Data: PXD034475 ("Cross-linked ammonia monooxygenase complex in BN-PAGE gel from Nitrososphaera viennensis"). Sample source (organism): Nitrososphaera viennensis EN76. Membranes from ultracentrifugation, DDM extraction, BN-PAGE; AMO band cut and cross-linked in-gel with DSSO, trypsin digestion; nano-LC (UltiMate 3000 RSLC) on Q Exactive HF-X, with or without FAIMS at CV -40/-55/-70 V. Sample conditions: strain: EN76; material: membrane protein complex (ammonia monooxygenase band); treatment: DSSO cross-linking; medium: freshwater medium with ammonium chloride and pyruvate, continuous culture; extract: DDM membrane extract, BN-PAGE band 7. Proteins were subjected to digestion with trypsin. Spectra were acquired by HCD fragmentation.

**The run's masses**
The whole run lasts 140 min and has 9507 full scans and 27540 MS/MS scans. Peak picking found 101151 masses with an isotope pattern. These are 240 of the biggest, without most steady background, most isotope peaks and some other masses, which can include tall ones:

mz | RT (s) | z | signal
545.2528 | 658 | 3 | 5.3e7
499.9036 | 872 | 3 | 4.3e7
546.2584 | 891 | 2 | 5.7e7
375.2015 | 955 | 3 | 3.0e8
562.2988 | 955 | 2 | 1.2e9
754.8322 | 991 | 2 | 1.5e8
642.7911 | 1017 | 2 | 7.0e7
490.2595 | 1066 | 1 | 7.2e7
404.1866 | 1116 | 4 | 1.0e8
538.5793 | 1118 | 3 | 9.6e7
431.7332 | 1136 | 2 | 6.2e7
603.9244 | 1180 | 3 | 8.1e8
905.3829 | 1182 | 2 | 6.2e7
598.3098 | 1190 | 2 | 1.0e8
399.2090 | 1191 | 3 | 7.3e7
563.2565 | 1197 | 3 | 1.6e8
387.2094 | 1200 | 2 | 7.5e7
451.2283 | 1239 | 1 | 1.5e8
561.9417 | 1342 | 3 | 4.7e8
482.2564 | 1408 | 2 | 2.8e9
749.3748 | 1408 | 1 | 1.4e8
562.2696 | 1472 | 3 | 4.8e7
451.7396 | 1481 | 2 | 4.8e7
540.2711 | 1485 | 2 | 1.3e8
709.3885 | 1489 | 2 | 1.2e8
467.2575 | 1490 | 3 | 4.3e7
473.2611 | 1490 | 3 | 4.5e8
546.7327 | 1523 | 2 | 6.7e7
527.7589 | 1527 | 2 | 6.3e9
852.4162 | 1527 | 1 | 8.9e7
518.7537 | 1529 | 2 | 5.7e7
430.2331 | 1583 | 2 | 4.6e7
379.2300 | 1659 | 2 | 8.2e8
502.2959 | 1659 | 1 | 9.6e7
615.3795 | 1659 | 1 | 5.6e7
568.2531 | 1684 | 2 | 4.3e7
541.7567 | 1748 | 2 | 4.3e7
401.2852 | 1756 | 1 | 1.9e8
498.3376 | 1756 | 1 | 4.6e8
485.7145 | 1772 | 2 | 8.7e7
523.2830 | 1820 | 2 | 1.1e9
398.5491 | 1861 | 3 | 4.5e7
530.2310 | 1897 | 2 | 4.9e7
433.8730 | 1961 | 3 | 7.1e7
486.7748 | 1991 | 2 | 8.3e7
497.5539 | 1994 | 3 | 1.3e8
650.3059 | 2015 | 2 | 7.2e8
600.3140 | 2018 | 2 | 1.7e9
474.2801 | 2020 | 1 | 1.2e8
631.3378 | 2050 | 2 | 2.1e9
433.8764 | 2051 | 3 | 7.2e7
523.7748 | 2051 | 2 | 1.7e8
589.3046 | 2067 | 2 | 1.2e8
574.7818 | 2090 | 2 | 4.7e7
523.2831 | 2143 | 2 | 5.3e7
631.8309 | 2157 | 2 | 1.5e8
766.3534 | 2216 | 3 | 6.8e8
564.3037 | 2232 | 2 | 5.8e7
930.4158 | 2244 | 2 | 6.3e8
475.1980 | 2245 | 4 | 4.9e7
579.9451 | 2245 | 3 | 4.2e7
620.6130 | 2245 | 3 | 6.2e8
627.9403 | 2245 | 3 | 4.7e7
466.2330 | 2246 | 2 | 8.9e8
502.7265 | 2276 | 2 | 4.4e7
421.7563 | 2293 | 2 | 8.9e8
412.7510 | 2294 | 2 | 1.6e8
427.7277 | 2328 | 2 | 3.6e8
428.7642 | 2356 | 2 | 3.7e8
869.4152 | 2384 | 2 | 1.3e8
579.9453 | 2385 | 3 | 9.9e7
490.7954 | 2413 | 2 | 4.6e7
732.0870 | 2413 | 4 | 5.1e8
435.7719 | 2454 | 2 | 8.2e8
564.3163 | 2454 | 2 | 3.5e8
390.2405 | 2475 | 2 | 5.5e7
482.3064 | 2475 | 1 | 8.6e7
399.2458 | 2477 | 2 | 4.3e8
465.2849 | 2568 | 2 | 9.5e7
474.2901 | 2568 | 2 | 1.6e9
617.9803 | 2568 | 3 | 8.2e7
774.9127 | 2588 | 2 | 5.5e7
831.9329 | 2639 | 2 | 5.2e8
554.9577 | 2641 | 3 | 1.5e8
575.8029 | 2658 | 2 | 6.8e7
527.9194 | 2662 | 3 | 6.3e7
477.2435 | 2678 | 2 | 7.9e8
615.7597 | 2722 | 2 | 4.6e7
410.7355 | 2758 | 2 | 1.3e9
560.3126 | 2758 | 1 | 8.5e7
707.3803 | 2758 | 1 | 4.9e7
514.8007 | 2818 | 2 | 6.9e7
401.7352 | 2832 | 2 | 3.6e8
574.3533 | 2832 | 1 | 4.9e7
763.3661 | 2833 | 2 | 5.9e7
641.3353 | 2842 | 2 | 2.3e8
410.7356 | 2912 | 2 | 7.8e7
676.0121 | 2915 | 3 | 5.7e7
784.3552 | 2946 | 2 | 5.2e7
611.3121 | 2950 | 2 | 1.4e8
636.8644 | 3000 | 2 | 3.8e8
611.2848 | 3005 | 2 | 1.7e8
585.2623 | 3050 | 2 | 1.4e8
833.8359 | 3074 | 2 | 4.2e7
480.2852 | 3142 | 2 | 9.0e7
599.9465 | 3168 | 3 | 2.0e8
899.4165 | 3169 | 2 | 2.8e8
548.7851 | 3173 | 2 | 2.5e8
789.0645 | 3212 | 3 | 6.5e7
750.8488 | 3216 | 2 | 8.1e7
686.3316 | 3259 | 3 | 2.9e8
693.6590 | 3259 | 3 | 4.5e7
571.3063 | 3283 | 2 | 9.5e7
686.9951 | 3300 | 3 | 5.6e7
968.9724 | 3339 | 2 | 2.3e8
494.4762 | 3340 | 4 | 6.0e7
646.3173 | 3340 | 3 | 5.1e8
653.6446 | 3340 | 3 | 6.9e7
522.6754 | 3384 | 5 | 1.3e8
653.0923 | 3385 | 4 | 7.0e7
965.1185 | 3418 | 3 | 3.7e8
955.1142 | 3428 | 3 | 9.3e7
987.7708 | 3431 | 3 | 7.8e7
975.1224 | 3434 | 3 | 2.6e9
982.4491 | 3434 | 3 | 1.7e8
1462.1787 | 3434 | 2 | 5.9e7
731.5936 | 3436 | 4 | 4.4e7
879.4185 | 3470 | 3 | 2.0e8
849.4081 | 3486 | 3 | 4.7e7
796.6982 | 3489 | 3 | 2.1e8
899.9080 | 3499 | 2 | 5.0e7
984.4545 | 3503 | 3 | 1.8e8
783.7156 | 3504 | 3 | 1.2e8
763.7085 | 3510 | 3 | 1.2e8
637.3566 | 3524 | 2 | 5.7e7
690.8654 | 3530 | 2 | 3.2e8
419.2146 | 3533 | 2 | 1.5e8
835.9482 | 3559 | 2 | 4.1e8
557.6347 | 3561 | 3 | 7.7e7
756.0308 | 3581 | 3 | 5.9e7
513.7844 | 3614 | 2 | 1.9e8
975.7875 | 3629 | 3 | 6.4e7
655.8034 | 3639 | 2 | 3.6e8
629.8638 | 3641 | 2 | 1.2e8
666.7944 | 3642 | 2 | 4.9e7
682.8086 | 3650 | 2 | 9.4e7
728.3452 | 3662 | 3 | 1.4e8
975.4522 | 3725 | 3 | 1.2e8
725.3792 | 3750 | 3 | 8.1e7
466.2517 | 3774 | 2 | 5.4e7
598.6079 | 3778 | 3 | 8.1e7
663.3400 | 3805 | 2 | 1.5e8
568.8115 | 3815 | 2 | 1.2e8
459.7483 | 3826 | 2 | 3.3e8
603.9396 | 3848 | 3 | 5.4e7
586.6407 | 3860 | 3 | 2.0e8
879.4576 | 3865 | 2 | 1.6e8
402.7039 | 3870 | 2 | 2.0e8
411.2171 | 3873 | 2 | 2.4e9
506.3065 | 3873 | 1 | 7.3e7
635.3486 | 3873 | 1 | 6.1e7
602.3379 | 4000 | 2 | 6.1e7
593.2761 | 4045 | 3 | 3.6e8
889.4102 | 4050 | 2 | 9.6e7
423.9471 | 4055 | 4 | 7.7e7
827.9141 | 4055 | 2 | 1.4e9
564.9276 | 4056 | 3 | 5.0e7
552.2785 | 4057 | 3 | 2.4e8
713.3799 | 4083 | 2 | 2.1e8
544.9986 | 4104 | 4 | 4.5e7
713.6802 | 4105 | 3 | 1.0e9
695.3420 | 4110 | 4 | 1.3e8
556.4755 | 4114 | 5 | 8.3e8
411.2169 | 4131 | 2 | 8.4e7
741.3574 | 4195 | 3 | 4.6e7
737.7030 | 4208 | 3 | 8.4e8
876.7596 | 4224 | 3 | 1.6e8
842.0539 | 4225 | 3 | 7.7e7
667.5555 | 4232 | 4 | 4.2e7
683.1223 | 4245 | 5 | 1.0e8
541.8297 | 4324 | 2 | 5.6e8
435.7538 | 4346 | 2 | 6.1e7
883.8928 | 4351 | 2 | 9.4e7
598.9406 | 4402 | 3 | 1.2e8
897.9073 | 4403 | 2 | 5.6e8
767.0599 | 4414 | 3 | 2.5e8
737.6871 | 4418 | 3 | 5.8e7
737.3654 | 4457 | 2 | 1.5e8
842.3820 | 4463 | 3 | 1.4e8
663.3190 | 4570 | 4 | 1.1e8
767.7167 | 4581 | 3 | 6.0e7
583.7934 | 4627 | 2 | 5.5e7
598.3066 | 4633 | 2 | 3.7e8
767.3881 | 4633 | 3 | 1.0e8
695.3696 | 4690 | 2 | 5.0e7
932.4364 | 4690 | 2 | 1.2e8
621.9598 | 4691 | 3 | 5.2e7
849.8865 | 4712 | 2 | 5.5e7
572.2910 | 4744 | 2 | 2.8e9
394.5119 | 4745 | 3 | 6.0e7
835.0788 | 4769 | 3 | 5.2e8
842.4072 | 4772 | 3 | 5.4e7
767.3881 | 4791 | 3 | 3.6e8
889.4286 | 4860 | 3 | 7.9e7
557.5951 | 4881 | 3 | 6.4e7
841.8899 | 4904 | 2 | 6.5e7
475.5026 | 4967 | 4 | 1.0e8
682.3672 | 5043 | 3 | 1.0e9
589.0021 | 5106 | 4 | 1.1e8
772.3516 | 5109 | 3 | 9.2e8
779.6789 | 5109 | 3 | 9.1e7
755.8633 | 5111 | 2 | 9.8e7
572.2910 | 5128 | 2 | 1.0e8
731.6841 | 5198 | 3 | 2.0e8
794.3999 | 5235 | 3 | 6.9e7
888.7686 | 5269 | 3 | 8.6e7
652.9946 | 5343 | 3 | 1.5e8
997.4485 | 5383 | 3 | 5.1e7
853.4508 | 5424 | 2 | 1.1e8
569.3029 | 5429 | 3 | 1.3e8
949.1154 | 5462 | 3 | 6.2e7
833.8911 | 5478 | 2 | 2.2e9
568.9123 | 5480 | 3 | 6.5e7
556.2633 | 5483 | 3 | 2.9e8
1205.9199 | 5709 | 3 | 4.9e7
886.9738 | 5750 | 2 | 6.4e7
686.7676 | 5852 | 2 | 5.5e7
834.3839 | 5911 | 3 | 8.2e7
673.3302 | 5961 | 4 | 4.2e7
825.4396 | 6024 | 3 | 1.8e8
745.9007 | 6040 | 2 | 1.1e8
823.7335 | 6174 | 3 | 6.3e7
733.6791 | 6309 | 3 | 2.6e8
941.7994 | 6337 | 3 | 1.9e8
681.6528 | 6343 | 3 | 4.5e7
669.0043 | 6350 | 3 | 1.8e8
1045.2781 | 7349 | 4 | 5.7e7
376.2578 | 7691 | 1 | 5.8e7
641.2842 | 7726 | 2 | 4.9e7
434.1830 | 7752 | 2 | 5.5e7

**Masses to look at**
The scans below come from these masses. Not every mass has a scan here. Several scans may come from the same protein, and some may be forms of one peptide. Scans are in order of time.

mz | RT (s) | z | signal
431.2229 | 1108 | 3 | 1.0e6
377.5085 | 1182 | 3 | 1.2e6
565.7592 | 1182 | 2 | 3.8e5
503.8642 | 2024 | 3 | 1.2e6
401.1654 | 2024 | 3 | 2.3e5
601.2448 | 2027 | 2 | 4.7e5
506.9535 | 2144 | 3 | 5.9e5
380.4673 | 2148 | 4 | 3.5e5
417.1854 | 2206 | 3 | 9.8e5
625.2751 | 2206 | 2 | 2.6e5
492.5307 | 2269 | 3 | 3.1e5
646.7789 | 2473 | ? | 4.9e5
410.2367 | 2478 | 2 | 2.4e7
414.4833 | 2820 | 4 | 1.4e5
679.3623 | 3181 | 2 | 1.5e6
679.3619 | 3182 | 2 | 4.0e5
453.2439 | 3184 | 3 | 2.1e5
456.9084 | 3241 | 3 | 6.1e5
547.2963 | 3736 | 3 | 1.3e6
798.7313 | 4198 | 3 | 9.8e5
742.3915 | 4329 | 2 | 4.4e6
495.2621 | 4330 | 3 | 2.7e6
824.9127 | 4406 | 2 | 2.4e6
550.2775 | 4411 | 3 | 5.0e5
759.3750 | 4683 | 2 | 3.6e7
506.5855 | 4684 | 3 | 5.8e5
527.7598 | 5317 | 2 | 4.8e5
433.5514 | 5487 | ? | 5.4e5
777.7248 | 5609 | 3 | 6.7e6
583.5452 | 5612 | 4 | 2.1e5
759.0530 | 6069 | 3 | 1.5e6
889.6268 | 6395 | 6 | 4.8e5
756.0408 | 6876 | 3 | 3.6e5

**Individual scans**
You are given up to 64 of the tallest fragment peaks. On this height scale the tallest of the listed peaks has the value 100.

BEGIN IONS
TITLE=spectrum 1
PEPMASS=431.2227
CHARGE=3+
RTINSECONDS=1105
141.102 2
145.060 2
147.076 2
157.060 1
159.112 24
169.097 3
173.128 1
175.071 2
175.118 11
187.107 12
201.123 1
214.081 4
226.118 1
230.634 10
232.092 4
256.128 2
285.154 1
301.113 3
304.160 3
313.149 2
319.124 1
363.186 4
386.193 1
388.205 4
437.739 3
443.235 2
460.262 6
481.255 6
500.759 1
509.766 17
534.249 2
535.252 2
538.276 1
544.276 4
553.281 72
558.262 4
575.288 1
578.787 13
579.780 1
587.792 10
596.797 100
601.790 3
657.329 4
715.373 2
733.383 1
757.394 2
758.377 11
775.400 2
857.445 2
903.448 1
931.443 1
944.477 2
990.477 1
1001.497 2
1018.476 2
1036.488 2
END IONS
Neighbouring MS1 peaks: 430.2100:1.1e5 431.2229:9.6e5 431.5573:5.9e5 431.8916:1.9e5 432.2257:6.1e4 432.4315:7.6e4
ID: VSSGSVTVDRER, 0.99
Peak identities: 596.797 is y11(2+) | 553.281 is y10(2+) | 159.112 is a2 | 509.766 is y9(2+) | 187.107 is b2 | 758.377 is y6-NH3 | 175.118 is y1 | 587.792 is y11-H2O(2+) | 230.634 is y3(2+) | 460.262 is y3 | 481.255 is y8(2+) | 544.276 is y10-H2O(2+) | 558.262 is y4-NH3 | 232.092 is SSG internal | 214.081 is SSG-H2O internal | 657.329 is y5-NH3 | 388.205 is y6(2+) | 304.160 is y2 | 437.739 is y7(2+) | 169.097 is b2-H2O | 175.071 is SS internal | 147.076 is SS-CO internal | 857.445 is y7-NH3 | 145.060 is SG internal | 775.400 is y6 | 1001.497 is y9-NH3 | 443.235 is y3-NH3 | 313.149 is b4-H2O | 256.128 is b3-H2O | 944.477 is y8-NH3 | 757.394 is y6-H2O | 575.288 is y4 | 319.124 is SSGS internal | 201.123 is VT internal | 173.128 is VT-CO internal | 157.060 is SS-H2O internal | 500.759 is y9-H2O(2+)

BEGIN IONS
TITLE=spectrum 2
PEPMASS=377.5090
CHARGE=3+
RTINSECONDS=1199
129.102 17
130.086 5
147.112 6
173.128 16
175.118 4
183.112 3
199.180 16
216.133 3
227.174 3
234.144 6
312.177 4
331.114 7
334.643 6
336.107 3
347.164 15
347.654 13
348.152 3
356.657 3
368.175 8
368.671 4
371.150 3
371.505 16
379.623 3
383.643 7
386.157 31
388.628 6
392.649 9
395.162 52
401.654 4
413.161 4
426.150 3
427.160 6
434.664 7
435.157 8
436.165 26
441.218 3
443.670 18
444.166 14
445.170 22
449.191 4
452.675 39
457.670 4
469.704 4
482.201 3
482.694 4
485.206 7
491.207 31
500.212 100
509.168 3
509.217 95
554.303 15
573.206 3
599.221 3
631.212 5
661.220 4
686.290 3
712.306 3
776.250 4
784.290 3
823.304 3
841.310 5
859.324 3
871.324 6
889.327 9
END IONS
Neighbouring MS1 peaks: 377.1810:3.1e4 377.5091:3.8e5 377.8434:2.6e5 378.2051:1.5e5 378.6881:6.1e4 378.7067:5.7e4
ID: ILDHAPPDSK with a calcium ion in place of two protons (+37.947 Da); the site is not settled, 0.90
Peak identities: 500.212 is y9-H2O(2+) | 509.217 is y9(2+) | 395.162 is y7(2+) | 452.675 is y8(2+) | 386.157 is y7-H2O(2+) | 443.670 is y8-H2O(2+) | 129.102 is y1-H2O | 371.505 is p-H2O(3+) | 199.180 is a2 | 444.166 is y8-NH3(2+) | 234.144 is y2 | 147.112 is y1 | 130.086 is y1-NH3 | 449.191 is b8(2+) | 216.133 is y2-H2O | 227.174 is b2

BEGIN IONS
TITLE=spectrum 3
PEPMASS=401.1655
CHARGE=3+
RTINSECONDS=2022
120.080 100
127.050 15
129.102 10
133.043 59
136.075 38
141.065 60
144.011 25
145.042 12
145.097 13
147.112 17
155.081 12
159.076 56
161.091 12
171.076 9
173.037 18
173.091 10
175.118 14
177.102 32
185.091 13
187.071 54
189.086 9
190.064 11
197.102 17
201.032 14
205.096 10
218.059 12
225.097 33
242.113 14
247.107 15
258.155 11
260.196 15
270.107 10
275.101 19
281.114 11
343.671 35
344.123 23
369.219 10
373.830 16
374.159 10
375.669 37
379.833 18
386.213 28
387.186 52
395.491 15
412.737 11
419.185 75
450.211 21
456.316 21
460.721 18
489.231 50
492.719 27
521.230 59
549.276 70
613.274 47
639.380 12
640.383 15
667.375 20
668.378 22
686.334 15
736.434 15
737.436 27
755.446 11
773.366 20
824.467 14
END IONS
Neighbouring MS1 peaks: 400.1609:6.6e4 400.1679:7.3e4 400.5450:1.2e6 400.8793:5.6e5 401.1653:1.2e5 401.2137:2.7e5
ID: C[Carbamidomethyl]GFSHYQM[Oxidation]R, 0.99
Peak identities: 120.080 is imm. F | 419.185 is y6(2+) | 549.276 is y4-CH4SO | 133.043 is a1 | 521.230 is y8(2+) | 387.186 is y6-CH4SO(2+) | 489.231 is y8-CH4SO(2+) | 613.274 is y4 | 136.075 is imm. Y | 375.669 is y5(2+) | 343.671 is y5-CH4SO(2+) | 386.213 is y3-CH4SO | 492.719 is y7(2+) | 450.211 is y3 | 773.366 is y6-CH4SO | 379.833 is p-CH4SO(3+) | 460.721 is y7-CH4SO(2+) | 395.491 is p-NH3(3+) | 686.334 is y5-CH4SO | 175.118 is y1 | 218.059 is b2 | 258.155 is y2-CH4SO | 190.064 is a2

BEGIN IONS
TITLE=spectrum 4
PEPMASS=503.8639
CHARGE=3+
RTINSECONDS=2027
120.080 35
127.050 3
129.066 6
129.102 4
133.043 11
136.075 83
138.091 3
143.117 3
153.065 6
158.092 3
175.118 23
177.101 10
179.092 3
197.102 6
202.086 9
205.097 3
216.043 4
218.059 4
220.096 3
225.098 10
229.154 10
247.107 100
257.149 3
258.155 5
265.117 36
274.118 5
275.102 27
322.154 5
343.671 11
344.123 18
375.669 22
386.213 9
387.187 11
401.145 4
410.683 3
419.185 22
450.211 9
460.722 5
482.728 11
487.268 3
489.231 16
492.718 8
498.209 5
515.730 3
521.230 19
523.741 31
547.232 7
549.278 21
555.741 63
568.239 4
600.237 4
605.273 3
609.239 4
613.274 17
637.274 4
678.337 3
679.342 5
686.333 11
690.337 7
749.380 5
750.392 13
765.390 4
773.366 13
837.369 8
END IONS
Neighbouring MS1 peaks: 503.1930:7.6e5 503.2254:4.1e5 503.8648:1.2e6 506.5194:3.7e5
ID: unknown

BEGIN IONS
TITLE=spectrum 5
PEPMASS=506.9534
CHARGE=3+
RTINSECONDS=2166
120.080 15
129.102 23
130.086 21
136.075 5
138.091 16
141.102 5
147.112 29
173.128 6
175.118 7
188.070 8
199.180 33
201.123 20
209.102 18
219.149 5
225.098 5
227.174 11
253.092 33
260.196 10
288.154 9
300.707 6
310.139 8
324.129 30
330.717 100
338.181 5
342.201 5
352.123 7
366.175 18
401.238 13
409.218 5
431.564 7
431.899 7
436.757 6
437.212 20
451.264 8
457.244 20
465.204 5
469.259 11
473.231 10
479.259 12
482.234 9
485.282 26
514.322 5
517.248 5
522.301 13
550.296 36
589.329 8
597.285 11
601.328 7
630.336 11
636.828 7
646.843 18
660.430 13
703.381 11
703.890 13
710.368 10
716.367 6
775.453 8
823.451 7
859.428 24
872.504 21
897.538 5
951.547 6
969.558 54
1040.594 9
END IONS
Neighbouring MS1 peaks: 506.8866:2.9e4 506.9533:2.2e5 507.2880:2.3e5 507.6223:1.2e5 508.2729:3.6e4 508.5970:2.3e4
Against scan 2, the neutral mass is about 388.33 Da heavier. Shared peaks include scan 2's b2 and y1. Shifted by that mass, divided by the ion's charge: that scan's y7(2+) to 589.329 (y10(2+) here), y8(2+) to 646.843 (y11(2+) here), y9(2+) to 703.381 (y12(2+) here).
ID: ILDHAPPDSK[Lactyl]IIK, 0.60; else something unlisted, 0.40
Peak identities: 330.717 is y5(2+) | 969.558 is y8 | 550.296 is b5 | 253.092 is DH internal | 199.180 is a2 | 324.129 is DHA internal | 147.112 is y1 | 485.282 is y8(2+) | 859.428 is b8 | 129.102 is y1-H2O | 872.504 is y7 | 130.086 is y1-NH3 | 437.212 is LDHA internal | 366.175 is LDH internal | 209.102 is HA internal | 646.843 is y11(2+) | 401.238 is SK[Lactyl]I internal | 660.430 is y5 | 522.301 is a5 | 479.259 is b4 | 703.381 is y12(2+) | 630.336 is b11(2+) | 227.174 is b2 | 469.259 is y12(3+) | 597.285 is PPDSK[Lactyl] internal | 260.196 is y2 | 710.368 is PPDSK[Lactyl]I internal | 1040.594 is y9 | 288.154 is SK[Lactyl] internal | 451.264 is a4 | 775.453 is y6 | 310.139 is PPD internal | 589.329 is y10(2+) | 431.899 is y11(3+) 13C | 431.564 is y11(3+) | 951.547 is y8-H2O | 436.757 is y7(2+) | 514.322 is SK[Lactyl]II internal | 225.098 is DH-CO internal | 342.201 is b3

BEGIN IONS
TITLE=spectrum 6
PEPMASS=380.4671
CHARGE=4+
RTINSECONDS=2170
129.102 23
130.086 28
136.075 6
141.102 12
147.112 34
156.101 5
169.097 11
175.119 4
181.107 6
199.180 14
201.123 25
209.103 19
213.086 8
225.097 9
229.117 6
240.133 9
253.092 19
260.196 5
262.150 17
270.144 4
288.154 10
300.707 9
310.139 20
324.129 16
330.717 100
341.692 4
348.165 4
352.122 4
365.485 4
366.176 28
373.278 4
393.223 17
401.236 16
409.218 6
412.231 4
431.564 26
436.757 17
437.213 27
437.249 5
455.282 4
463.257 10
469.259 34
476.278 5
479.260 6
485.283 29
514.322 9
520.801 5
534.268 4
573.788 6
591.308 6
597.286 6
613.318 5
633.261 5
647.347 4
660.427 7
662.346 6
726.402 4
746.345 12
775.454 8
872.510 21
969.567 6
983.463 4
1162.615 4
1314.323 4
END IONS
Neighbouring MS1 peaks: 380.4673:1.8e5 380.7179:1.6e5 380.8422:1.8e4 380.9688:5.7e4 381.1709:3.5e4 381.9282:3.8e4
ID: ILDHAPPDSK[Lactyl]IIK, 0.60; else something unlisted, 0.40
Peak identities: 330.717 is y5(2+) | 469.259 is y12(3+) | 147.112 is y1 | 485.283 is y8(2+) | 366.176 is LDH internal | 130.086 is y1-NH3 | 437.213 is LDHA internal | 431.564 is y11(3+) | 201.123 is LD-CO internal | 129.102 is y1-H2O | 872.510 is y7 | 310.139 is PPD internal | 209.103 is HA internal | 253.092 is DH internal | 436.757 is y7(2+) | 393.223 is y10(3+) | 324.129 is DHA internal | 401.236 is SK[Lactyl]I internal | 199.180 is a2 | 141.102 is AP-CO internal | 169.097 is AP internal | 288.154 is SK[Lactyl] internal | 514.322 is SK[Lactyl]II internal | 240.133 is b4(2+) | 225.097 is DH-CO internal | 775.454 is y6 | 213.086 is PD internal | 660.427 is y5 | 969.567 is y8 | 479.260 is b4 | 229.117 is LD internal | 573.788 is b10(2+) | 181.107 is HA-CO internal | 597.286 is PPDSK[Lactyl] internal | 520.801 is y9(2+) | 260.196 is y2 | 613.318 is PDSK[Lactyl]I internal | 476.278 is y8-H2O(2+) | 647.347 is b6 | 373.278 is y3 | 270.144 is SK[Lactyl]-H2O internal | 726.402 is PDSK[Lactyl]II internal

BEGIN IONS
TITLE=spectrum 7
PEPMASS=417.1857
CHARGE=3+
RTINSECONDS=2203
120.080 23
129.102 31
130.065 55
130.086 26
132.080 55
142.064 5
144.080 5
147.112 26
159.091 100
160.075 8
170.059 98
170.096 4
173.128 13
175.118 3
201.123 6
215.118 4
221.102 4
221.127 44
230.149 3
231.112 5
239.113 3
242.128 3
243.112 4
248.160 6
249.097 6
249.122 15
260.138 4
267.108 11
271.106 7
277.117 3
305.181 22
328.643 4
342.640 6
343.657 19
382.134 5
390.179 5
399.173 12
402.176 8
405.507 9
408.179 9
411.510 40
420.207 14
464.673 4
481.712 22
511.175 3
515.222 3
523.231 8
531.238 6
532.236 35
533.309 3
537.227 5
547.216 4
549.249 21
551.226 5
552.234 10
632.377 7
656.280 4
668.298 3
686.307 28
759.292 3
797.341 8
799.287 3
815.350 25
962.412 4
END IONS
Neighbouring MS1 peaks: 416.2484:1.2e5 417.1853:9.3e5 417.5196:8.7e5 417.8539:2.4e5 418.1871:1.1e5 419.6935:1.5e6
ID: WTFEHEDGTK, 0.99
Peak identities: 159.091 is imm. W | 221.127 is TF-CO internal | 411.510 is p-NH3(3+) | 532.236 is y9(2+) | 129.102 is y1-H2O | 686.307 is y6 | 130.086 is y1-NH3 | 147.112 is y1 | 815.350 is y7 | 120.080 is imm. F | 305.181 is y3 | 481.712 is y8(2+) | 549.249 is y5 | 343.657 is y6(2+) | 249.122 is TF internal | 420.207 is y4 | 399.173 is y7-H2O(2+) | 267.108 is EH internal | 408.179 is y7(2+) | 797.341 is y7-H2O | 523.231 is y9-H2O(2+) | 531.238 is y5-H2O | 249.097 is EH-H2O internal | 248.160 is y2 | 382.134 is HED internal | 231.112 is TF-H2O internal | 260.138 is a2 | 962.412 is y8 | 515.222 is TFEH internal | 511.175 is EHED internal | 668.298 is y6-H2O | 230.149 is y2-H2O | 239.113 is EH-CO internal | 277.117 is FE internal

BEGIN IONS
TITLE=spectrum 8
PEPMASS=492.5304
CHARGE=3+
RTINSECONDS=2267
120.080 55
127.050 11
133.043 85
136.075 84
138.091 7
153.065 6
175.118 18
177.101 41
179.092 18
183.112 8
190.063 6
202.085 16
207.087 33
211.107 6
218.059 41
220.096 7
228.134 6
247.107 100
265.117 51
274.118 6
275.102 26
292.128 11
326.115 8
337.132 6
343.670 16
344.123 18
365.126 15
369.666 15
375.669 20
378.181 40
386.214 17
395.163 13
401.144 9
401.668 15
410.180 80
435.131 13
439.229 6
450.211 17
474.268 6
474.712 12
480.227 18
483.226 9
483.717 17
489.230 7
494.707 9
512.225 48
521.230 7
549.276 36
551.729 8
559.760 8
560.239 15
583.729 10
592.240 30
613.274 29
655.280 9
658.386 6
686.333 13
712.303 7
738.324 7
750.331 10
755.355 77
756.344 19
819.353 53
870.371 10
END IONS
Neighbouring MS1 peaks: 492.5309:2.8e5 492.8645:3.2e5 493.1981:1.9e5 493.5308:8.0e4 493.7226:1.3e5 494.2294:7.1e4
Relative to scan 3, the neutral mass is about 274.09 Da heavier. Shared peaks include scan 3's y1, y3, y4 and y5(2+).
ID: EYC[Carbamidomethyl]GFS[Dehydrated]HYQM[Oxidation]R, 0.90
Peak identities: 133.043 is imm. C(cam) | 136.075 is imm. Y | 410.180 is y6(2+) | 755.355 is y6-CH4SO | 120.080 is imm. F | 819.353 is y6 | 265.117 is a2 | 512.225 is y8(2+) | 218.059 is C[Carbamidomethyl]G internal | 378.181 is y6-CH4SO(2+) | 549.276 is y4-CH4SO | 207.087 is S[Dehydrated]H internal | 592.240 is y9(2+) | 613.274 is y4 | 275.102 is b2-H2O | 375.669 is y5(2+) | 175.118 is y1 | 480.227 is y8-CH4SO(2+) | 179.092 is S[Dehydrated]H-CO internal | 386.214 is y3-CH4SO | 450.211 is y3 | 483.717 is y7(2+) | 343.670 is y5-CH4SO(2+) | 365.126 is C[Carbamidomethyl]GF internal | 401.668 is y6-NH3(2+) | 560.239 is y9-CH4SO(2+) | 395.163 is y9(3+) | 435.131 is b3-H2O | 686.333 is y5-CH4SO | 474.712 is y7-H2O(2+) | 292.128 is YQ internal | 583.729 is y9-NH3(2+) | 750.331 is y5 | 190.063 is C[Carbamidomethyl]G-CO internal | 274.118 is GFS[Dehydrated] internal | 153.065 is y2-NH3(2+)

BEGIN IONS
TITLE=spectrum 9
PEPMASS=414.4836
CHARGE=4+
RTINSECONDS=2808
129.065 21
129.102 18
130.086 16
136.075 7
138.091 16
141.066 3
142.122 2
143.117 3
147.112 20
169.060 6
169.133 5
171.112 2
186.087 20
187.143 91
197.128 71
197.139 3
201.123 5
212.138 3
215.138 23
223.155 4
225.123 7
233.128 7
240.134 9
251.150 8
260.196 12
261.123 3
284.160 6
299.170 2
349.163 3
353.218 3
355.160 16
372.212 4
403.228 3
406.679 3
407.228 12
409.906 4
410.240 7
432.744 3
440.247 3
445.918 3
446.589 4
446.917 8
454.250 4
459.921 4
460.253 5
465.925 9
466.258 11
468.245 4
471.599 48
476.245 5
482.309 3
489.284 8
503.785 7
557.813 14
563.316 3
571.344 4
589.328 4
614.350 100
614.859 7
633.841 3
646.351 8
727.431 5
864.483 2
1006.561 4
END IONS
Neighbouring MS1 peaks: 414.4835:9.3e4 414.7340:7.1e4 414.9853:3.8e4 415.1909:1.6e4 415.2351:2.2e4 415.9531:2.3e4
ID: EIGQLHLTK[Lactyl]GVPYK, 0.50; else something unlisted, 0.50
Peak identities: 614.350 is y10(2+) | 471.599 is y12(3+) | 215.138 is a2 | 147.112 is y1 | 129.102 is y1-H2O | 130.086 is y1-NH3 | 557.813 is y9(2+) | 407.228 is y3 | 489.284 is y8(2+) | 136.075 is imm. Y | 225.123 is b2-H2O | 372.212 is y9(3+) | 409.906 is y10(3+) | 432.744 is y7(2+) | 563.316 is y5 | 864.483 is y7 | 299.170 is IGQ internal

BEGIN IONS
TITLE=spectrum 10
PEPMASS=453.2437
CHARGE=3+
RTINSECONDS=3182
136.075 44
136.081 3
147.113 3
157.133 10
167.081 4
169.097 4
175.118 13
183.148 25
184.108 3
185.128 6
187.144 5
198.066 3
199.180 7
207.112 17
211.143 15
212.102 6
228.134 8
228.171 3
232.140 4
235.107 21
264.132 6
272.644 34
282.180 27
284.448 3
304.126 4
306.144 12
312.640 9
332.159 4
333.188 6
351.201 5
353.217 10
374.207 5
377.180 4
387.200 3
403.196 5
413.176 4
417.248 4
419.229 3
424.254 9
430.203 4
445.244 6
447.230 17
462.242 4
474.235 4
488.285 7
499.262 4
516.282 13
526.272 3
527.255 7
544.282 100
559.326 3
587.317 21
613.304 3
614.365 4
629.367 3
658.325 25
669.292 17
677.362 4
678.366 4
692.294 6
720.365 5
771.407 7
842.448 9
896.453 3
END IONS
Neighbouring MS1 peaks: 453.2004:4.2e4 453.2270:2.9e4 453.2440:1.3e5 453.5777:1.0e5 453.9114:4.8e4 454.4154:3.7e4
ID: YAAPIALNPNTGR, 0.99
Peak identities: 544.282 is y5 | 136.075 is imm. Y | 272.644 is y5(2+) | 282.180 is API internal | 183.148 is PI-CO internal | 658.325 is y6 | 587.317 is b6 | 235.107 is b2 | 207.112 is a2 | 447.230 is y4 | 211.143 is PI internal | 175.118 is y1 | 516.282 is b5 | 306.144 is b3 | 353.217 is AAPI internal | 157.133 is IA-CO internal | 842.448 is y8 | 228.134 is LN internal | 527.255 is y5-NH3 | 488.285 is a5 | 771.407 is y7 | 264.132 is y5-NH3(2+) | 212.102 is NP internal | 185.128 is IA internal | 333.188 is y3 | 403.196 is b4 | 169.097 is AP internal | 430.203 is y4-NH3 | 232.140 is y2 | 184.108 is NP-CO internal | 559.326 is a6 | 526.272 is y5-H2O

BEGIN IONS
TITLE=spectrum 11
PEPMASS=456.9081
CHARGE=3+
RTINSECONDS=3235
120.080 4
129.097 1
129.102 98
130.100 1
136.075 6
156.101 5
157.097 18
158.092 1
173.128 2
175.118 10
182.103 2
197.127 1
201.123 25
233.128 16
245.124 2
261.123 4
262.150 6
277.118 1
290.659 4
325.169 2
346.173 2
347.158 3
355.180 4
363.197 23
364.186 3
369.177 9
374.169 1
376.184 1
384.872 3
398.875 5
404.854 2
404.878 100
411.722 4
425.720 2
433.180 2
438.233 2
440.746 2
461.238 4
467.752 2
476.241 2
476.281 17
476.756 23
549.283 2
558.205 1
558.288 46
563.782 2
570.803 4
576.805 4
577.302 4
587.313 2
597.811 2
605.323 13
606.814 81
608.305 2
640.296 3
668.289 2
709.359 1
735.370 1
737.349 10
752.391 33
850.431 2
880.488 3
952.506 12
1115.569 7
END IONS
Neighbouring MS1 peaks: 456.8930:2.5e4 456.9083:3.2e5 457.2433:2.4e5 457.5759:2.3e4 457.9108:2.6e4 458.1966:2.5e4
ID: GVPYK[Lactyl]FEITSR, 0.75; else something unlisted, 0.25
Peak identities: 404.878 is y9(3+) | 129.102 is a2 | 606.814 is y9(2+) | 558.288 is y8(2+) | 752.391 is y6 | 476.756 is y7(2+) | 363.197 is y3 | 157.097 is b2 | 476.281 is y4 | 233.128 is PY-CO internal | 605.323 is y5 | 952.506 is y7 | 737.349 is PYK[Lactyl]FE internal | 175.118 is y1 | 1115.569 is y8 | 136.075 is imm. Y | 262.150 is y2 | 261.123 is PY internal | 120.080 is imm. F | 461.238 is PYK[Lactyl] internal | 640.296 is YK[Lactyl]FE internal | 364.186 is YK[Lactyl] internal | 245.124 is y2-NH3 | 549.283 is y8-H2O(2+) | 587.313 is y5-H2O | 346.173 is y3-NH3 | 467.752 is y7-H2O(2+) | 850.431 is PYK[Lactyl]FEI internal | 608.305 is PYK[Lactyl]F internal | 182.103 is y3(2+) | 197.127 is VP internal | 277.118 is FE internal | 735.370 is y6-NH3 | 158.092 is y1-NH3

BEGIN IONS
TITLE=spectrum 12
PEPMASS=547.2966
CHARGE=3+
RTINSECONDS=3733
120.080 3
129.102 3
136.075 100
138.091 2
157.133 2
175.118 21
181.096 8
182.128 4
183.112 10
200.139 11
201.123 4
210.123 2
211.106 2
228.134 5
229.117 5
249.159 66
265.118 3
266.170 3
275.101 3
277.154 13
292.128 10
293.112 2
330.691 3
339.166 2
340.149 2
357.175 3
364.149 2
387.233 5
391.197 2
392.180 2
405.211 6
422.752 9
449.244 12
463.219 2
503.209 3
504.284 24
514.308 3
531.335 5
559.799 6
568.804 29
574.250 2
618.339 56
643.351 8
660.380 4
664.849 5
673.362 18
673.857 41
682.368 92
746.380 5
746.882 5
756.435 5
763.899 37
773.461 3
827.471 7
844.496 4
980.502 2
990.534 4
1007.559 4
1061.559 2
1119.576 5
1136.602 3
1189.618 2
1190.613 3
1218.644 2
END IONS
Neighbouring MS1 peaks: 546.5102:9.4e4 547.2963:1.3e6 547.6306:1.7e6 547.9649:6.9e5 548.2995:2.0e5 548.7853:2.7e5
ID: LYQVEYAIETVRR, 0.99
Peak identities: 136.075 is imm. Y | 682.368 is y11(2+) | 249.159 is a2 | 618.339 is y10(2+) | 673.857 is y11-NH3(2+) | 763.899 is y12(2+) | 568.804 is y9(2+) | 504.284 is b4 | 175.118 is y1 | 673.362 is y11-H2O(2+) | 277.154 is b2 | 200.139 is QV-CO internal | 292.128 is YQ internal | 183.112 is TV-H2O internal | 422.752 is y7(2+) | 643.351 is y5-NH3 | 827.471 is y7-NH3 | 405.211 is b3 | 559.799 is y9-H2O(2+) | 531.335 is y4 | 387.233 is y6(2+) | 229.117 is VE internal | 228.134 is QV internal | 756.435 is y6-NH3 | 1119.576 is y9-NH3 | 660.380 is y5 | 844.496 is y7 | 990.534 is y8-NH3 | 201.123 is TV internal | 1007.559 is y8 | 330.691 is y5(2+) | 266.170 is y4(2+) | 773.461 is y6 | 1136.602 is y9 | 514.308 is y4-NH3 | 357.175 is QVE internal | 275.101 is EY-H2O internal | 265.118 is EY-CO internal | 211.106 is VE-H2O internal | 339.166 is QVE-H2O internal | 293.112 is EY internal | 463.219 is VEYA internal | 980.502 is b8 | 364.149 is EYA internal | 1218.644 is y10-NH3 | 391.197 is YQV internal | 392.180 is VEY internal

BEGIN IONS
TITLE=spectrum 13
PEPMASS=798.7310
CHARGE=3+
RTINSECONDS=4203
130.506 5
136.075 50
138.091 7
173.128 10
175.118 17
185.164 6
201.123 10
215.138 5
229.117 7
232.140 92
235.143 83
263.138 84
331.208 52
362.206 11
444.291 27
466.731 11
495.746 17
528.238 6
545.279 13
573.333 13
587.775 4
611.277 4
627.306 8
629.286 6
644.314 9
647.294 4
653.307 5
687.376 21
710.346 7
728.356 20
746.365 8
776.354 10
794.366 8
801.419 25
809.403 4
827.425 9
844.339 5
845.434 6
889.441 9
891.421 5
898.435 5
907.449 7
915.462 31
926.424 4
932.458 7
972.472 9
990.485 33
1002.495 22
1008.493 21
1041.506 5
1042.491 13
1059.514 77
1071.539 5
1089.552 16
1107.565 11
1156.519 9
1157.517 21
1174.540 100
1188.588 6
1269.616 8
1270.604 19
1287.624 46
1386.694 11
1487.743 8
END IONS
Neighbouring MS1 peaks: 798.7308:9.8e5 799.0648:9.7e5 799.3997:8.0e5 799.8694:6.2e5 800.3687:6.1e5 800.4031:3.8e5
ID: VYVGSGSGSLTVIDGSNNNEIVGR, 0.99
Peak identities: 1174.540 is y11 | 232.140 is y2 | 263.138 is b2 | 235.143 is a2 | 1059.514 is y10 | 331.208 is y3 | 136.075 is imm. Y | 1287.624 is y12 | 990.485 is b11-H2O | 915.462 is y8 | 444.291 is y4 | 801.419 is y7 | 1002.495 is y9 | 1157.517 is y11-NH3 | 687.376 is y6 | 1008.493 is b11 | 1270.604 is y12-NH3 | 175.118 is y1 | 1089.552 is b12-H2O | 573.333 is y5 | 1042.491 is y10-NH3 | 362.206 is b3 | 1386.694 is y13 | 1107.565 is b12 | 201.123 is SL internal | 776.354 is b9-H2O | 173.128 is SL-CO internal | 889.441 is b10-H2O | 644.314 is y12(2+) | 794.366 is b9 | 1269.616 is y12-H2O | 1487.743 is y14 | 907.449 is b10 | 229.117 is ID internal | 898.435 is y8-NH3 | 215.138 is LT internal | 1041.506 is y10-H2O | 587.775 is y11(2+)

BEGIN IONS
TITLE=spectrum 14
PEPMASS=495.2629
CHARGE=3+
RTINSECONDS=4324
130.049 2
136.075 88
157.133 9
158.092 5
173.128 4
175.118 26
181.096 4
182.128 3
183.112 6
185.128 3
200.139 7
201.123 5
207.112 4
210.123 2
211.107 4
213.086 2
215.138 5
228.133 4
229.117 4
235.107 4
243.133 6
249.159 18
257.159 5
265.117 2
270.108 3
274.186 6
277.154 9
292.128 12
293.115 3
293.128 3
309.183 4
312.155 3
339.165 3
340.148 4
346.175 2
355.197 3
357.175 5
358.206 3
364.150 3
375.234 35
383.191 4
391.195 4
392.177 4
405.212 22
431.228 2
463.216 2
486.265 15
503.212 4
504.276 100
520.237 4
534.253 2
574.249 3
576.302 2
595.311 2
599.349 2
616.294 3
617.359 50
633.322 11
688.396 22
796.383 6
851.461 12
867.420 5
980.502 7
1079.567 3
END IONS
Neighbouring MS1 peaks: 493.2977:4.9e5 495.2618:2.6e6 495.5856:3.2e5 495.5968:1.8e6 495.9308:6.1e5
Compared with scan 12, this peptide measures about 156.10 Da lighter. The peaks in common include scan 12's b2, b3, b4, b8 and y1. Shifted by that mass, divided by the ion's charge: scan 12's y4 to 375.234 (y3 here), y6 to 617.359 (y5 here), y6(2+) to 309.183 (y5(2+) here), y7 to 688.396 (y6 here), y8 to 851.461 (y7 here).
ID: LYQVEYAIETVR, 0.99
Peak identities: 504.276 is b4 | 136.075 is imm. Y | 617.359 is y5 | 375.234 is y3 | 175.118 is y1 | 405.212 is b3 | 688.396 is y6 | 249.159 is a2 | 486.265 is b4-H2O | 292.128 is YQ internal | 851.461 is y7 | 633.322 is b5 | 157.133 is AI-CO internal | 277.154 is b2 | 980.502 is b8 | 200.139 is QV-CO internal | 274.186 is y2 | 243.133 is IE internal | 796.383 is b6 | 183.112 is TV-H2O internal | 215.138 is IE-CO internal | 357.175 is QVE internal | 257.159 is y2-NH3 | 867.420 is b7 | 158.092 is y1-NH3 | 201.123 is TV internal | 309.183 is y5(2+) | 235.107 is YA internal | 228.133 is QV internal | 173.128 is TV-CO internal | 520.237 is YQVE internal | 207.112 is YA-CO internal | 391.195 is YQV internal | 211.107 is VE-H2O internal | 229.117 is VE internal | 358.206 is y3-NH3 | 339.165 is QVE-H2O internal | 364.150 is EYA internal | 185.128 is AI internal | 616.294 is b5-NH3 | 1079.567 is y9 | 595.311 is y10-H2O(2+) | 599.349 is y5-H2O | 463.216 is VEYA internal

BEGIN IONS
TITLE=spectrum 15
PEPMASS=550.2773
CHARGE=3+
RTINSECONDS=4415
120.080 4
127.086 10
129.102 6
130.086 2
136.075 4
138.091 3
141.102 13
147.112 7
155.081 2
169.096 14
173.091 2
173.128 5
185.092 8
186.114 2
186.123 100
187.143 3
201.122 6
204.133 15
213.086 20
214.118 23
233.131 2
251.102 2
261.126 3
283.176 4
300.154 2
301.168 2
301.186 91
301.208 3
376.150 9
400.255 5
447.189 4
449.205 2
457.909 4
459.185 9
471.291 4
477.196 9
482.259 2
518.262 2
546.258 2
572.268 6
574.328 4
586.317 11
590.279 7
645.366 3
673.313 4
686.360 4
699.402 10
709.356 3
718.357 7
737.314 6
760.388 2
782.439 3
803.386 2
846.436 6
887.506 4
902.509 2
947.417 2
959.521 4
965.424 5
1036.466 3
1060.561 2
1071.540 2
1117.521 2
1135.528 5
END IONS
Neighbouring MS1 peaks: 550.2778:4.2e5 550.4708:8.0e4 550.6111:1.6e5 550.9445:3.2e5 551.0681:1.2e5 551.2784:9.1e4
ID: NVPDYTLM[Oxidation]LDAVPGK, 0.99
Peak identities: 186.123 is a2 | 301.186 is y3 | 214.118 is b2 | 213.086 is PD internal | 204.133 is y2 | 586.317 is y6 | 699.402 is y7 | 127.086 is PG-CO internal | 376.150 is PDY internal | 477.196 is PDYT internal | 185.092 is PD-CO internal | 590.279 is PDYTL internal | 718.357 is y13(2+) | 147.112 is y1 | 737.314 is PDYTLM[Oxidation] internal | 129.102 is y1-H2O | 846.436 is y8 | 400.255 is y4 | 283.176 is a3 | 471.291 is y5 | 447.189 is M[Oxidation]LDA internal | 136.075 is imm. Y | 686.360 is y13-CH4SO(2+) | 959.521 is y9 | 261.126 is LM[Oxidation] internal | 782.439 is y8-CH4SO | 709.356 is y13-H2O(2+) | 130.086 is y1-NH3 | 300.154 is LDA internal | 803.386 is b7 | 155.081 is PG internal | 233.131 is LM[Oxidation]-CO internal | 1060.561 is y10

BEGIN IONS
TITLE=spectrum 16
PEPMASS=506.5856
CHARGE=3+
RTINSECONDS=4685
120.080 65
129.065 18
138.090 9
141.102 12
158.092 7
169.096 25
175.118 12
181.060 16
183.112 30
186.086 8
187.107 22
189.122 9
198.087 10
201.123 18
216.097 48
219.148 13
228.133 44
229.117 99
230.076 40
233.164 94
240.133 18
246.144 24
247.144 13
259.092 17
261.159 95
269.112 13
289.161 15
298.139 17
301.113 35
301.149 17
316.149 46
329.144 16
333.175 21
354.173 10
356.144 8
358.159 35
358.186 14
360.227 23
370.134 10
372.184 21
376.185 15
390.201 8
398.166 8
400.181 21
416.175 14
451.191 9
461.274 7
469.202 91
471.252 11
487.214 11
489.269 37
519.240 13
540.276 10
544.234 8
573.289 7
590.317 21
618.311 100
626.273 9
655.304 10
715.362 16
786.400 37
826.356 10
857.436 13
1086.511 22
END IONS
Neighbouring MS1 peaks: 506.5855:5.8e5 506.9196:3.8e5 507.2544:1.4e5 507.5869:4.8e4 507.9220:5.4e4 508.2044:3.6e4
ID: LFVEEPAAGGDVSQV, 0.99
Peak identities: 618.311 is b5 | 229.117 is y2-NH3 | 261.159 is b2 | 233.164 is a2 | 469.202 is PAAGGD internal | 120.080 is imm. F | 216.097 is SQ internal | 316.149 is y3-NH3 | 228.133 is y2-H2O | 230.076 is GGD internal | 489.269 is b4 | 786.400 is b7 | 301.113 is AGGD internal | 358.159 is VEE internal | 169.096 is PA internal | 246.144 is y2 | 360.227 is b3 | 1086.511 is b11 | 187.107 is VS internal | 333.175 is y3 | 590.317 is a5 | 240.133 is PAA internal | 129.065 is AG internal | 259.092 is EE internal | 298.139 is EPA internal | 329.144 is GGDV internal | 715.362 is b6 | 376.185 is FVE internal | 857.436 is b8 | 247.144 is FV internal | 219.148 is FV-CO internal | 141.102 is PA-CO internal | 198.087 is SQ-H2O internal | 354.173 is PAAGG internal | 186.086 is AGG internal | 356.144 is EEP internal | 461.274 is a4

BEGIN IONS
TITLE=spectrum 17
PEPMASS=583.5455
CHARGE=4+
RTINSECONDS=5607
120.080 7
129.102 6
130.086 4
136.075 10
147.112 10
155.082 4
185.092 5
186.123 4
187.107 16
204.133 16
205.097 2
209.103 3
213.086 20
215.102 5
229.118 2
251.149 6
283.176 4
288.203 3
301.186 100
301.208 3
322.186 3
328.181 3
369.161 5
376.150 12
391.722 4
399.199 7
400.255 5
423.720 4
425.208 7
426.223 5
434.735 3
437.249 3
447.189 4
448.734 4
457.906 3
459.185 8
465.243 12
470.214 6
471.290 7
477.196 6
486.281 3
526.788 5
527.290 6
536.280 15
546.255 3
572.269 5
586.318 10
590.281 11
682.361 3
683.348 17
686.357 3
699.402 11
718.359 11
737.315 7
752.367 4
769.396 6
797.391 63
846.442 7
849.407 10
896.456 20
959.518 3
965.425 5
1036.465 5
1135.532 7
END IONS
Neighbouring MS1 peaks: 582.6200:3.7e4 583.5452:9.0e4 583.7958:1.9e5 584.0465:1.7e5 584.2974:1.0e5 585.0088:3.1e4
Against scan 15, the neutral mass is about 682.34 Da heavier. Recurring here: scan 15's y3, y4, y5, y6, y7, y8, y9 and y13(2+). Shifted by that mass: scan 15's b2 to 896.456 (b8 here).
ID: DVIHAFNVPDYTLM[Oxidation]LDAVPGK, 0.99
Peak identities: 301.186 is y3 | 797.391 is b7 | 896.456 is b8 | 213.086 is PD internal | 683.348 is b6 | 187.107 is a2 | 204.133 is y2 | 536.280 is b5 | 376.150 is PDY internal | 465.243 is b4 | 699.402 is y7 | 718.359 is y13(2+) | 590.281 is PDYTL internal | 586.318 is y6 | 136.075 is imm. Y | 147.112 is y1 | 120.080 is imm. F | 737.315 is PDYTLM[Oxidation] internal | 846.442 is y8 | 471.290 is y5 | 399.199 is b7(2+) | 477.196 is PDYT internal | 769.396 is a7 | 470.214 is HAFN internal | 129.102 is y1-H2O | 251.149 is IH internal | 215.102 is b2 | 400.255 is y4 | 185.092 is PD-CO internal | 130.086 is y1-NH3 | 283.176 is y3-H2O | 448.734 is b8(2+) | 423.720 is y8(2+) | 155.082 is PG internal | 186.123 is y2-H2O | 447.189 is M[Oxidation]LDA internal | 391.722 is y8-CH4SO(2+) | 328.181 is b3 | 437.249 is a4 | 959.518 is y9 | 322.186 is IHA internal | 686.357 is y13-CH4SO(2+) | 546.255 is b10-NH3(2+) | 209.103 is HA internal | 229.118 is LD internal

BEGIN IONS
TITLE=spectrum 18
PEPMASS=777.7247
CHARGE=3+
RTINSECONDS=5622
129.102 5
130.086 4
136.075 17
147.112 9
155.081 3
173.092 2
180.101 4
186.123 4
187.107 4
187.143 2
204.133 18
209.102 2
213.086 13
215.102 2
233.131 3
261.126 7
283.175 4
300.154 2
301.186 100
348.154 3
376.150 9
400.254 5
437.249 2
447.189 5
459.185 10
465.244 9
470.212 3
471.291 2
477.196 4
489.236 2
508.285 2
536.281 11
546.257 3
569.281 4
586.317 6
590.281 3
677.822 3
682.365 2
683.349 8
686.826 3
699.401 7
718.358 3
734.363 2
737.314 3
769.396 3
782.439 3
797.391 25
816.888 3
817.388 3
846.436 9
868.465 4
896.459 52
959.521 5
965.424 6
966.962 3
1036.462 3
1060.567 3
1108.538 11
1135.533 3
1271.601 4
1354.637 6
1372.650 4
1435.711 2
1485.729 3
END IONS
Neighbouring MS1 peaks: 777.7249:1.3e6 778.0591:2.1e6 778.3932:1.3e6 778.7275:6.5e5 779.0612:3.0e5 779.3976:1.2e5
Same neutral mass as scan 17, at another charge and at about the same time. Shared peaks include scan 17's y3, y4, y5, y6, y7, y8, y9 and y13(2+).
ID: DVIHAFNVPDYTLM[Oxidation]LDAVPGK, 0.99
Peak identities: 301.186 is y3 | 896.459 is b8 | 797.391 is b7 | 204.133 is y2 | 136.075 is imm. Y | 213.086 is PD internal | 1108.538 is b10 | 536.281 is b5 | 147.112 is y1 | 846.436 is y8 | 376.150 is PDY internal | 465.244 is b4 | 683.349 is b6 | 261.126 is LM[Oxidation] internal | 699.401 is y7 | 1354.637 is b12-H2O | 586.317 is y6 | 447.189 is M[Oxidation]LDA internal | 129.102 is y1-H2O | 959.521 is y9 | 400.254 is y4 | 1271.601 is b11 | 868.465 is a8 | 130.086 is y1-NH3 | 1372.650 is b12 | 283.175 is y3-H2O | 186.123 is y2-H2O | 477.196 is PDYT internal | 187.107 is a2 | 1060.567 is y10 | 546.257 is b10-NH3(2+) | 155.081 is PG internal | 686.826 is b12(2+) | 769.396 is a7 | 817.388 is b14(2+) 13C | 1485.729 is b13 | 737.314 is PDYTLM[Oxidation] internal | 677.822 is b12-H2O(2+) | 782.439 is y8-CH4SO | 718.358 is y13(2+) | 470.212 is HAFN internal | 816.888 is b14(2+) | 590.281 is PDYTL internal | 233.131 is LM[Oxidation]-CO internal | 734.363 is b13-H2O(2+) | 471.291 is y5 | 209.102 is HA internal | 489.236 is LM[Oxidation]LD internal | 1435.711 is y13 | 300.154 is LDA internal | 508.285 is a5 | 437.249 is a4 | 215.102 is b2

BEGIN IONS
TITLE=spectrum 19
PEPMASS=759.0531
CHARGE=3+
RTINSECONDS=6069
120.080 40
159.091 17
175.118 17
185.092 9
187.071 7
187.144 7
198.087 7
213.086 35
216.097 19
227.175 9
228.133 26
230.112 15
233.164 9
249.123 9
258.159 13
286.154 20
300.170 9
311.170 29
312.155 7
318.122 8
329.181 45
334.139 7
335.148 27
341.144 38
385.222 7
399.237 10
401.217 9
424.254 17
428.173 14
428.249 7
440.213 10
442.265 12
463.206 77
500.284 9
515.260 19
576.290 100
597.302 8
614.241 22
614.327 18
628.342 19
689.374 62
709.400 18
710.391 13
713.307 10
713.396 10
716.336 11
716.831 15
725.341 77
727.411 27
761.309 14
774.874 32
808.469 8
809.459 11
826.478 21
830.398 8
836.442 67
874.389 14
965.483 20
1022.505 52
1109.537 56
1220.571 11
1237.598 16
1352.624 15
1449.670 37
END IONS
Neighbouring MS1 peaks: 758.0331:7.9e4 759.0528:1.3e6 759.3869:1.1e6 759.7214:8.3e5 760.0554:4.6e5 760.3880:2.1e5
ID: INTLWVVPDQSGEFLIQC[Carbamidomethyl]R, 0.99
Peak identities: 576.290 is y4 | 463.206 is y3 | 725.341 is y12(2+) | 836.442 is y6 | 689.374 is y5 | 1109.537 is y9 | 1022.505 is y8 | 329.181 is b3 | 120.080 is imm. F | 341.144 is PDQ internal | 1449.670 is y12 | 213.086 is PD internal | 774.874 is y13(2+) | 311.170 is b3-H2O | 727.411 is b6 | 335.148 is y2 | 228.133 is b2 | 614.241 is PDQSGE internal | 826.478 is b7 | 965.483 is y7 | 286.154 is WV internal | 216.097 is NT internal | 628.342 is b5 | 515.260 is NTLW internal | 709.400 is b6-H2O | 159.091 is imm. W | 175.118 is y1 | 424.254 is b4-H2O | 1237.598 is y10 | 716.831 is y12-NH3(2+) | 1352.624 is y11 | 428.173 is PDQS internal | 258.159 is WV-CO internal | 710.391 is b6-NH3 | 442.265 is b4 | 1220.571 is y10-NH3 | 809.459 is b7-NH3 | 716.336 is y12-H2O(2+) | 440.213 is VPDQ internal | 399.237 is LWV internal | 300.170 is LW internal | 401.217 is TLW internal | 185.092 is PD-CO internal | 500.284 is TLWV internal | 227.175 is LI internal | 808.469 is b7-H2O | 318.122 is y2-NH3 | 385.222 is WVV internal | 334.139 is GEF internal | 312.155 is b3-NH3 | 198.087 is NT-H2O internal | 187.071 is GE internal

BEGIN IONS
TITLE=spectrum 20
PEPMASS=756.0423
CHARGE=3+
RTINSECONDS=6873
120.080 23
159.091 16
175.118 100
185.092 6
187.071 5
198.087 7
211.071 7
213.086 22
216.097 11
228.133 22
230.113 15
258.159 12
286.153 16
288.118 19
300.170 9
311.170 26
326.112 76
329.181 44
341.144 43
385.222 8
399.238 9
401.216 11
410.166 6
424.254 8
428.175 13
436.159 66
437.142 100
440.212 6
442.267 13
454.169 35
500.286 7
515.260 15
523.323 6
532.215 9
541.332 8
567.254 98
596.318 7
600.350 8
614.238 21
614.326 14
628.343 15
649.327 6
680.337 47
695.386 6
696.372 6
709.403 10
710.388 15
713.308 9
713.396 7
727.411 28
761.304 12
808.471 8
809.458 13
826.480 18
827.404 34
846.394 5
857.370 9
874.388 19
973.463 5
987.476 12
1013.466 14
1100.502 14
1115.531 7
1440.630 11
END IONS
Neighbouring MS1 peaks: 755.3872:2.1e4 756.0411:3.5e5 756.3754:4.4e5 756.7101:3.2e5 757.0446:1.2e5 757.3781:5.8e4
Compared with scan 19, this peptide measures about 9.03 Da lighter. The peaks in common include scan 19's b2, b3, b4, b5, b6, b7 and y1. Shifted by that mass: that scan's y2 to 326.112, y3 to 454.169, y4 to 567.254, y5 to 680.337, y6 to 827.404.
ID: INTLWVVPDQSGEFLIQC[Trioxidation]R, 0.90
Peak identities: 437.142 is y3-NH3 | 175.118 is y1 | 567.254 is y4 | 326.112 is y2 | 436.159 is y3-H2O | 680.337 is y5 | 329.181 is b3 | 341.144 is PDQ internal | 454.169 is y3 | 827.404 is y6 | 727.411 is b6 | 311.170 is b3-H2O | 120.080 is imm. F | 213.086 is PD internal | 228.133 is b2 | 614.238 is PDQSGE internal | 826.480 is b7 | 159.091 is imm. W | 286.153 is WV internal | 710.388 is b6-NH3 | 628.343 is b5 | 515.260 is NTLW internal | 1100.502 is y9 | 1013.466 is y8 | 428.175 is PDQS internal | 442.267 is b4 | 809.458 is b7-NH3 | 258.159 is WV-CO internal | 1440.630 is y12 | 216.097 is NT internal | 401.216 is TLW internal | 709.403 is b6-H2O | 300.170 is LW internal | 399.238 is LWV internal | 808.471 is b7-H2O | 385.222 is WVV internal | 600.350 is a5 | 424.254 is b4-H2O | 198.087 is NT-H2O internal | 500.286 is TLWV internal | 440.212 is VPDQ internal | 185.092 is PD-CO internal | 187.071 is GE internal

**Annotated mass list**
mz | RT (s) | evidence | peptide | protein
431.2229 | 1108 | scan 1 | VSSGSVTVDRER | Putative streptogramin lyase (A0A060HCR5)
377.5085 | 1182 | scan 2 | ILDHAPPDSK with a calcium ion in place of two protons (+37.947 Da) (unlocalised) | coxB
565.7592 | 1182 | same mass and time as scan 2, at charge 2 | ILDHAPPDSK with a calcium ion in place of two protons (+37.947 Da); the site is not settled | coxB
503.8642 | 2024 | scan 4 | not assigned | -
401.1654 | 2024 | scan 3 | C[Carbamidomethyl]GFSHYQM[Oxidation]R | coxB
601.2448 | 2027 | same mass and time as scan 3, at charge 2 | C[Carbamidomethyl]GFSHYQM[Oxidation]R | coxB
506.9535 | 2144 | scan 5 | ILDHAPPDSK[Lactyl]IIK (uncertain) | coxB, if the peptide is right
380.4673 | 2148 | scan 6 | ILDHAPPDSK[Lactyl]IIK (uncertain) | coxB, if the peptide is right
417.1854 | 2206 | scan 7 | WTFEHEDGTK | coxB
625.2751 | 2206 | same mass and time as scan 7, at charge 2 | WTFEHEDGTK | coxB
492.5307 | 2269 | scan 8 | EYC[Carbamidomethyl]GFS[Dehydrated]HYQM[Oxidation]R | coxB
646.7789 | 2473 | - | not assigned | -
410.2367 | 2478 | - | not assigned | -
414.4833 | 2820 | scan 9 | EIGQLHLTK[Lactyl]GVPYK (uncertain) | coxB, if the peptide is right
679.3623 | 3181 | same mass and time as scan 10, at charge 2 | YAAPIALNPNTGR | YncE family protein (A0A060HGV4)
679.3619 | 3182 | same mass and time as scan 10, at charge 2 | YAAPIALNPNTGR | YncE family protein (A0A060HGV4)
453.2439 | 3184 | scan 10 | YAAPIALNPNTGR | YncE family protein (A0A060HGV4)
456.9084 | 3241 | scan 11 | GVPYK[Lactyl]FEITSR (uncertain) | coxB, if the peptide is right
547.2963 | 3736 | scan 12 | LYQVEYAIETVRR | psmA1
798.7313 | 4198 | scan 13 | VYVGSGSGSLTVIDGSNNNEIVGR | YncE family protein (A0A060HGV4)
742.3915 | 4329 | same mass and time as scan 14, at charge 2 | LYQVEYAIETVR | psmA1
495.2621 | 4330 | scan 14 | LYQVEYAIETVR | psmA1
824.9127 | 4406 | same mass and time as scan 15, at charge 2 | NVPDYTLM[Oxidation]LDAVPGK | coxB
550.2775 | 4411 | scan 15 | NVPDYTLM[Oxidation]LDAVPGK | coxB
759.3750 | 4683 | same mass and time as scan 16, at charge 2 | LFVEEPAAGGDVSQV | coxB
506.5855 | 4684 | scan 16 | LFVEEPAAGGDVSQV | coxB
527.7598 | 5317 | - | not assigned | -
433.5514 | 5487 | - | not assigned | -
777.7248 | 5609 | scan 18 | DVIHAFNVPDYTLM[Oxidation]LDAVPGK | coxB
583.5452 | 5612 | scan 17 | DVIHAFNVPDYTLM[Oxidation]LDAVPGK | coxB
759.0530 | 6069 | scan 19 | INTLWVVPDQSGEFLIQC[Carbamidomethyl]R | coxB
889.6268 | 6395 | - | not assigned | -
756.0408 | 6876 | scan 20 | INTLWVVPDQSGEFLIQC[Trioxidation]R | coxB

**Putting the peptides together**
- Scans 2, 3, 7, 8, 15, 16, 17, 18, 19 and 20: 8 peptides of Putative heme-copper oxidase subunit II (coxB, A0A060HPG5). These scans cover residues 31-40, 51-60, 81-131 and 134-148 of its 163 residues. Scans 5, 6, 9 and 11 may belong here too.
- Scans 10 and 13: 2 peptides of YncE family protein (NVIE_005990, A0A060HGV4). These scans cover residues 146-182 of its 401 residues.
- Scans 12 and 14: 2 peptides of Proteasome subunit alpha (psmA1, A0A060HMB0). These scans cover residues 21-33 of its 245 residues.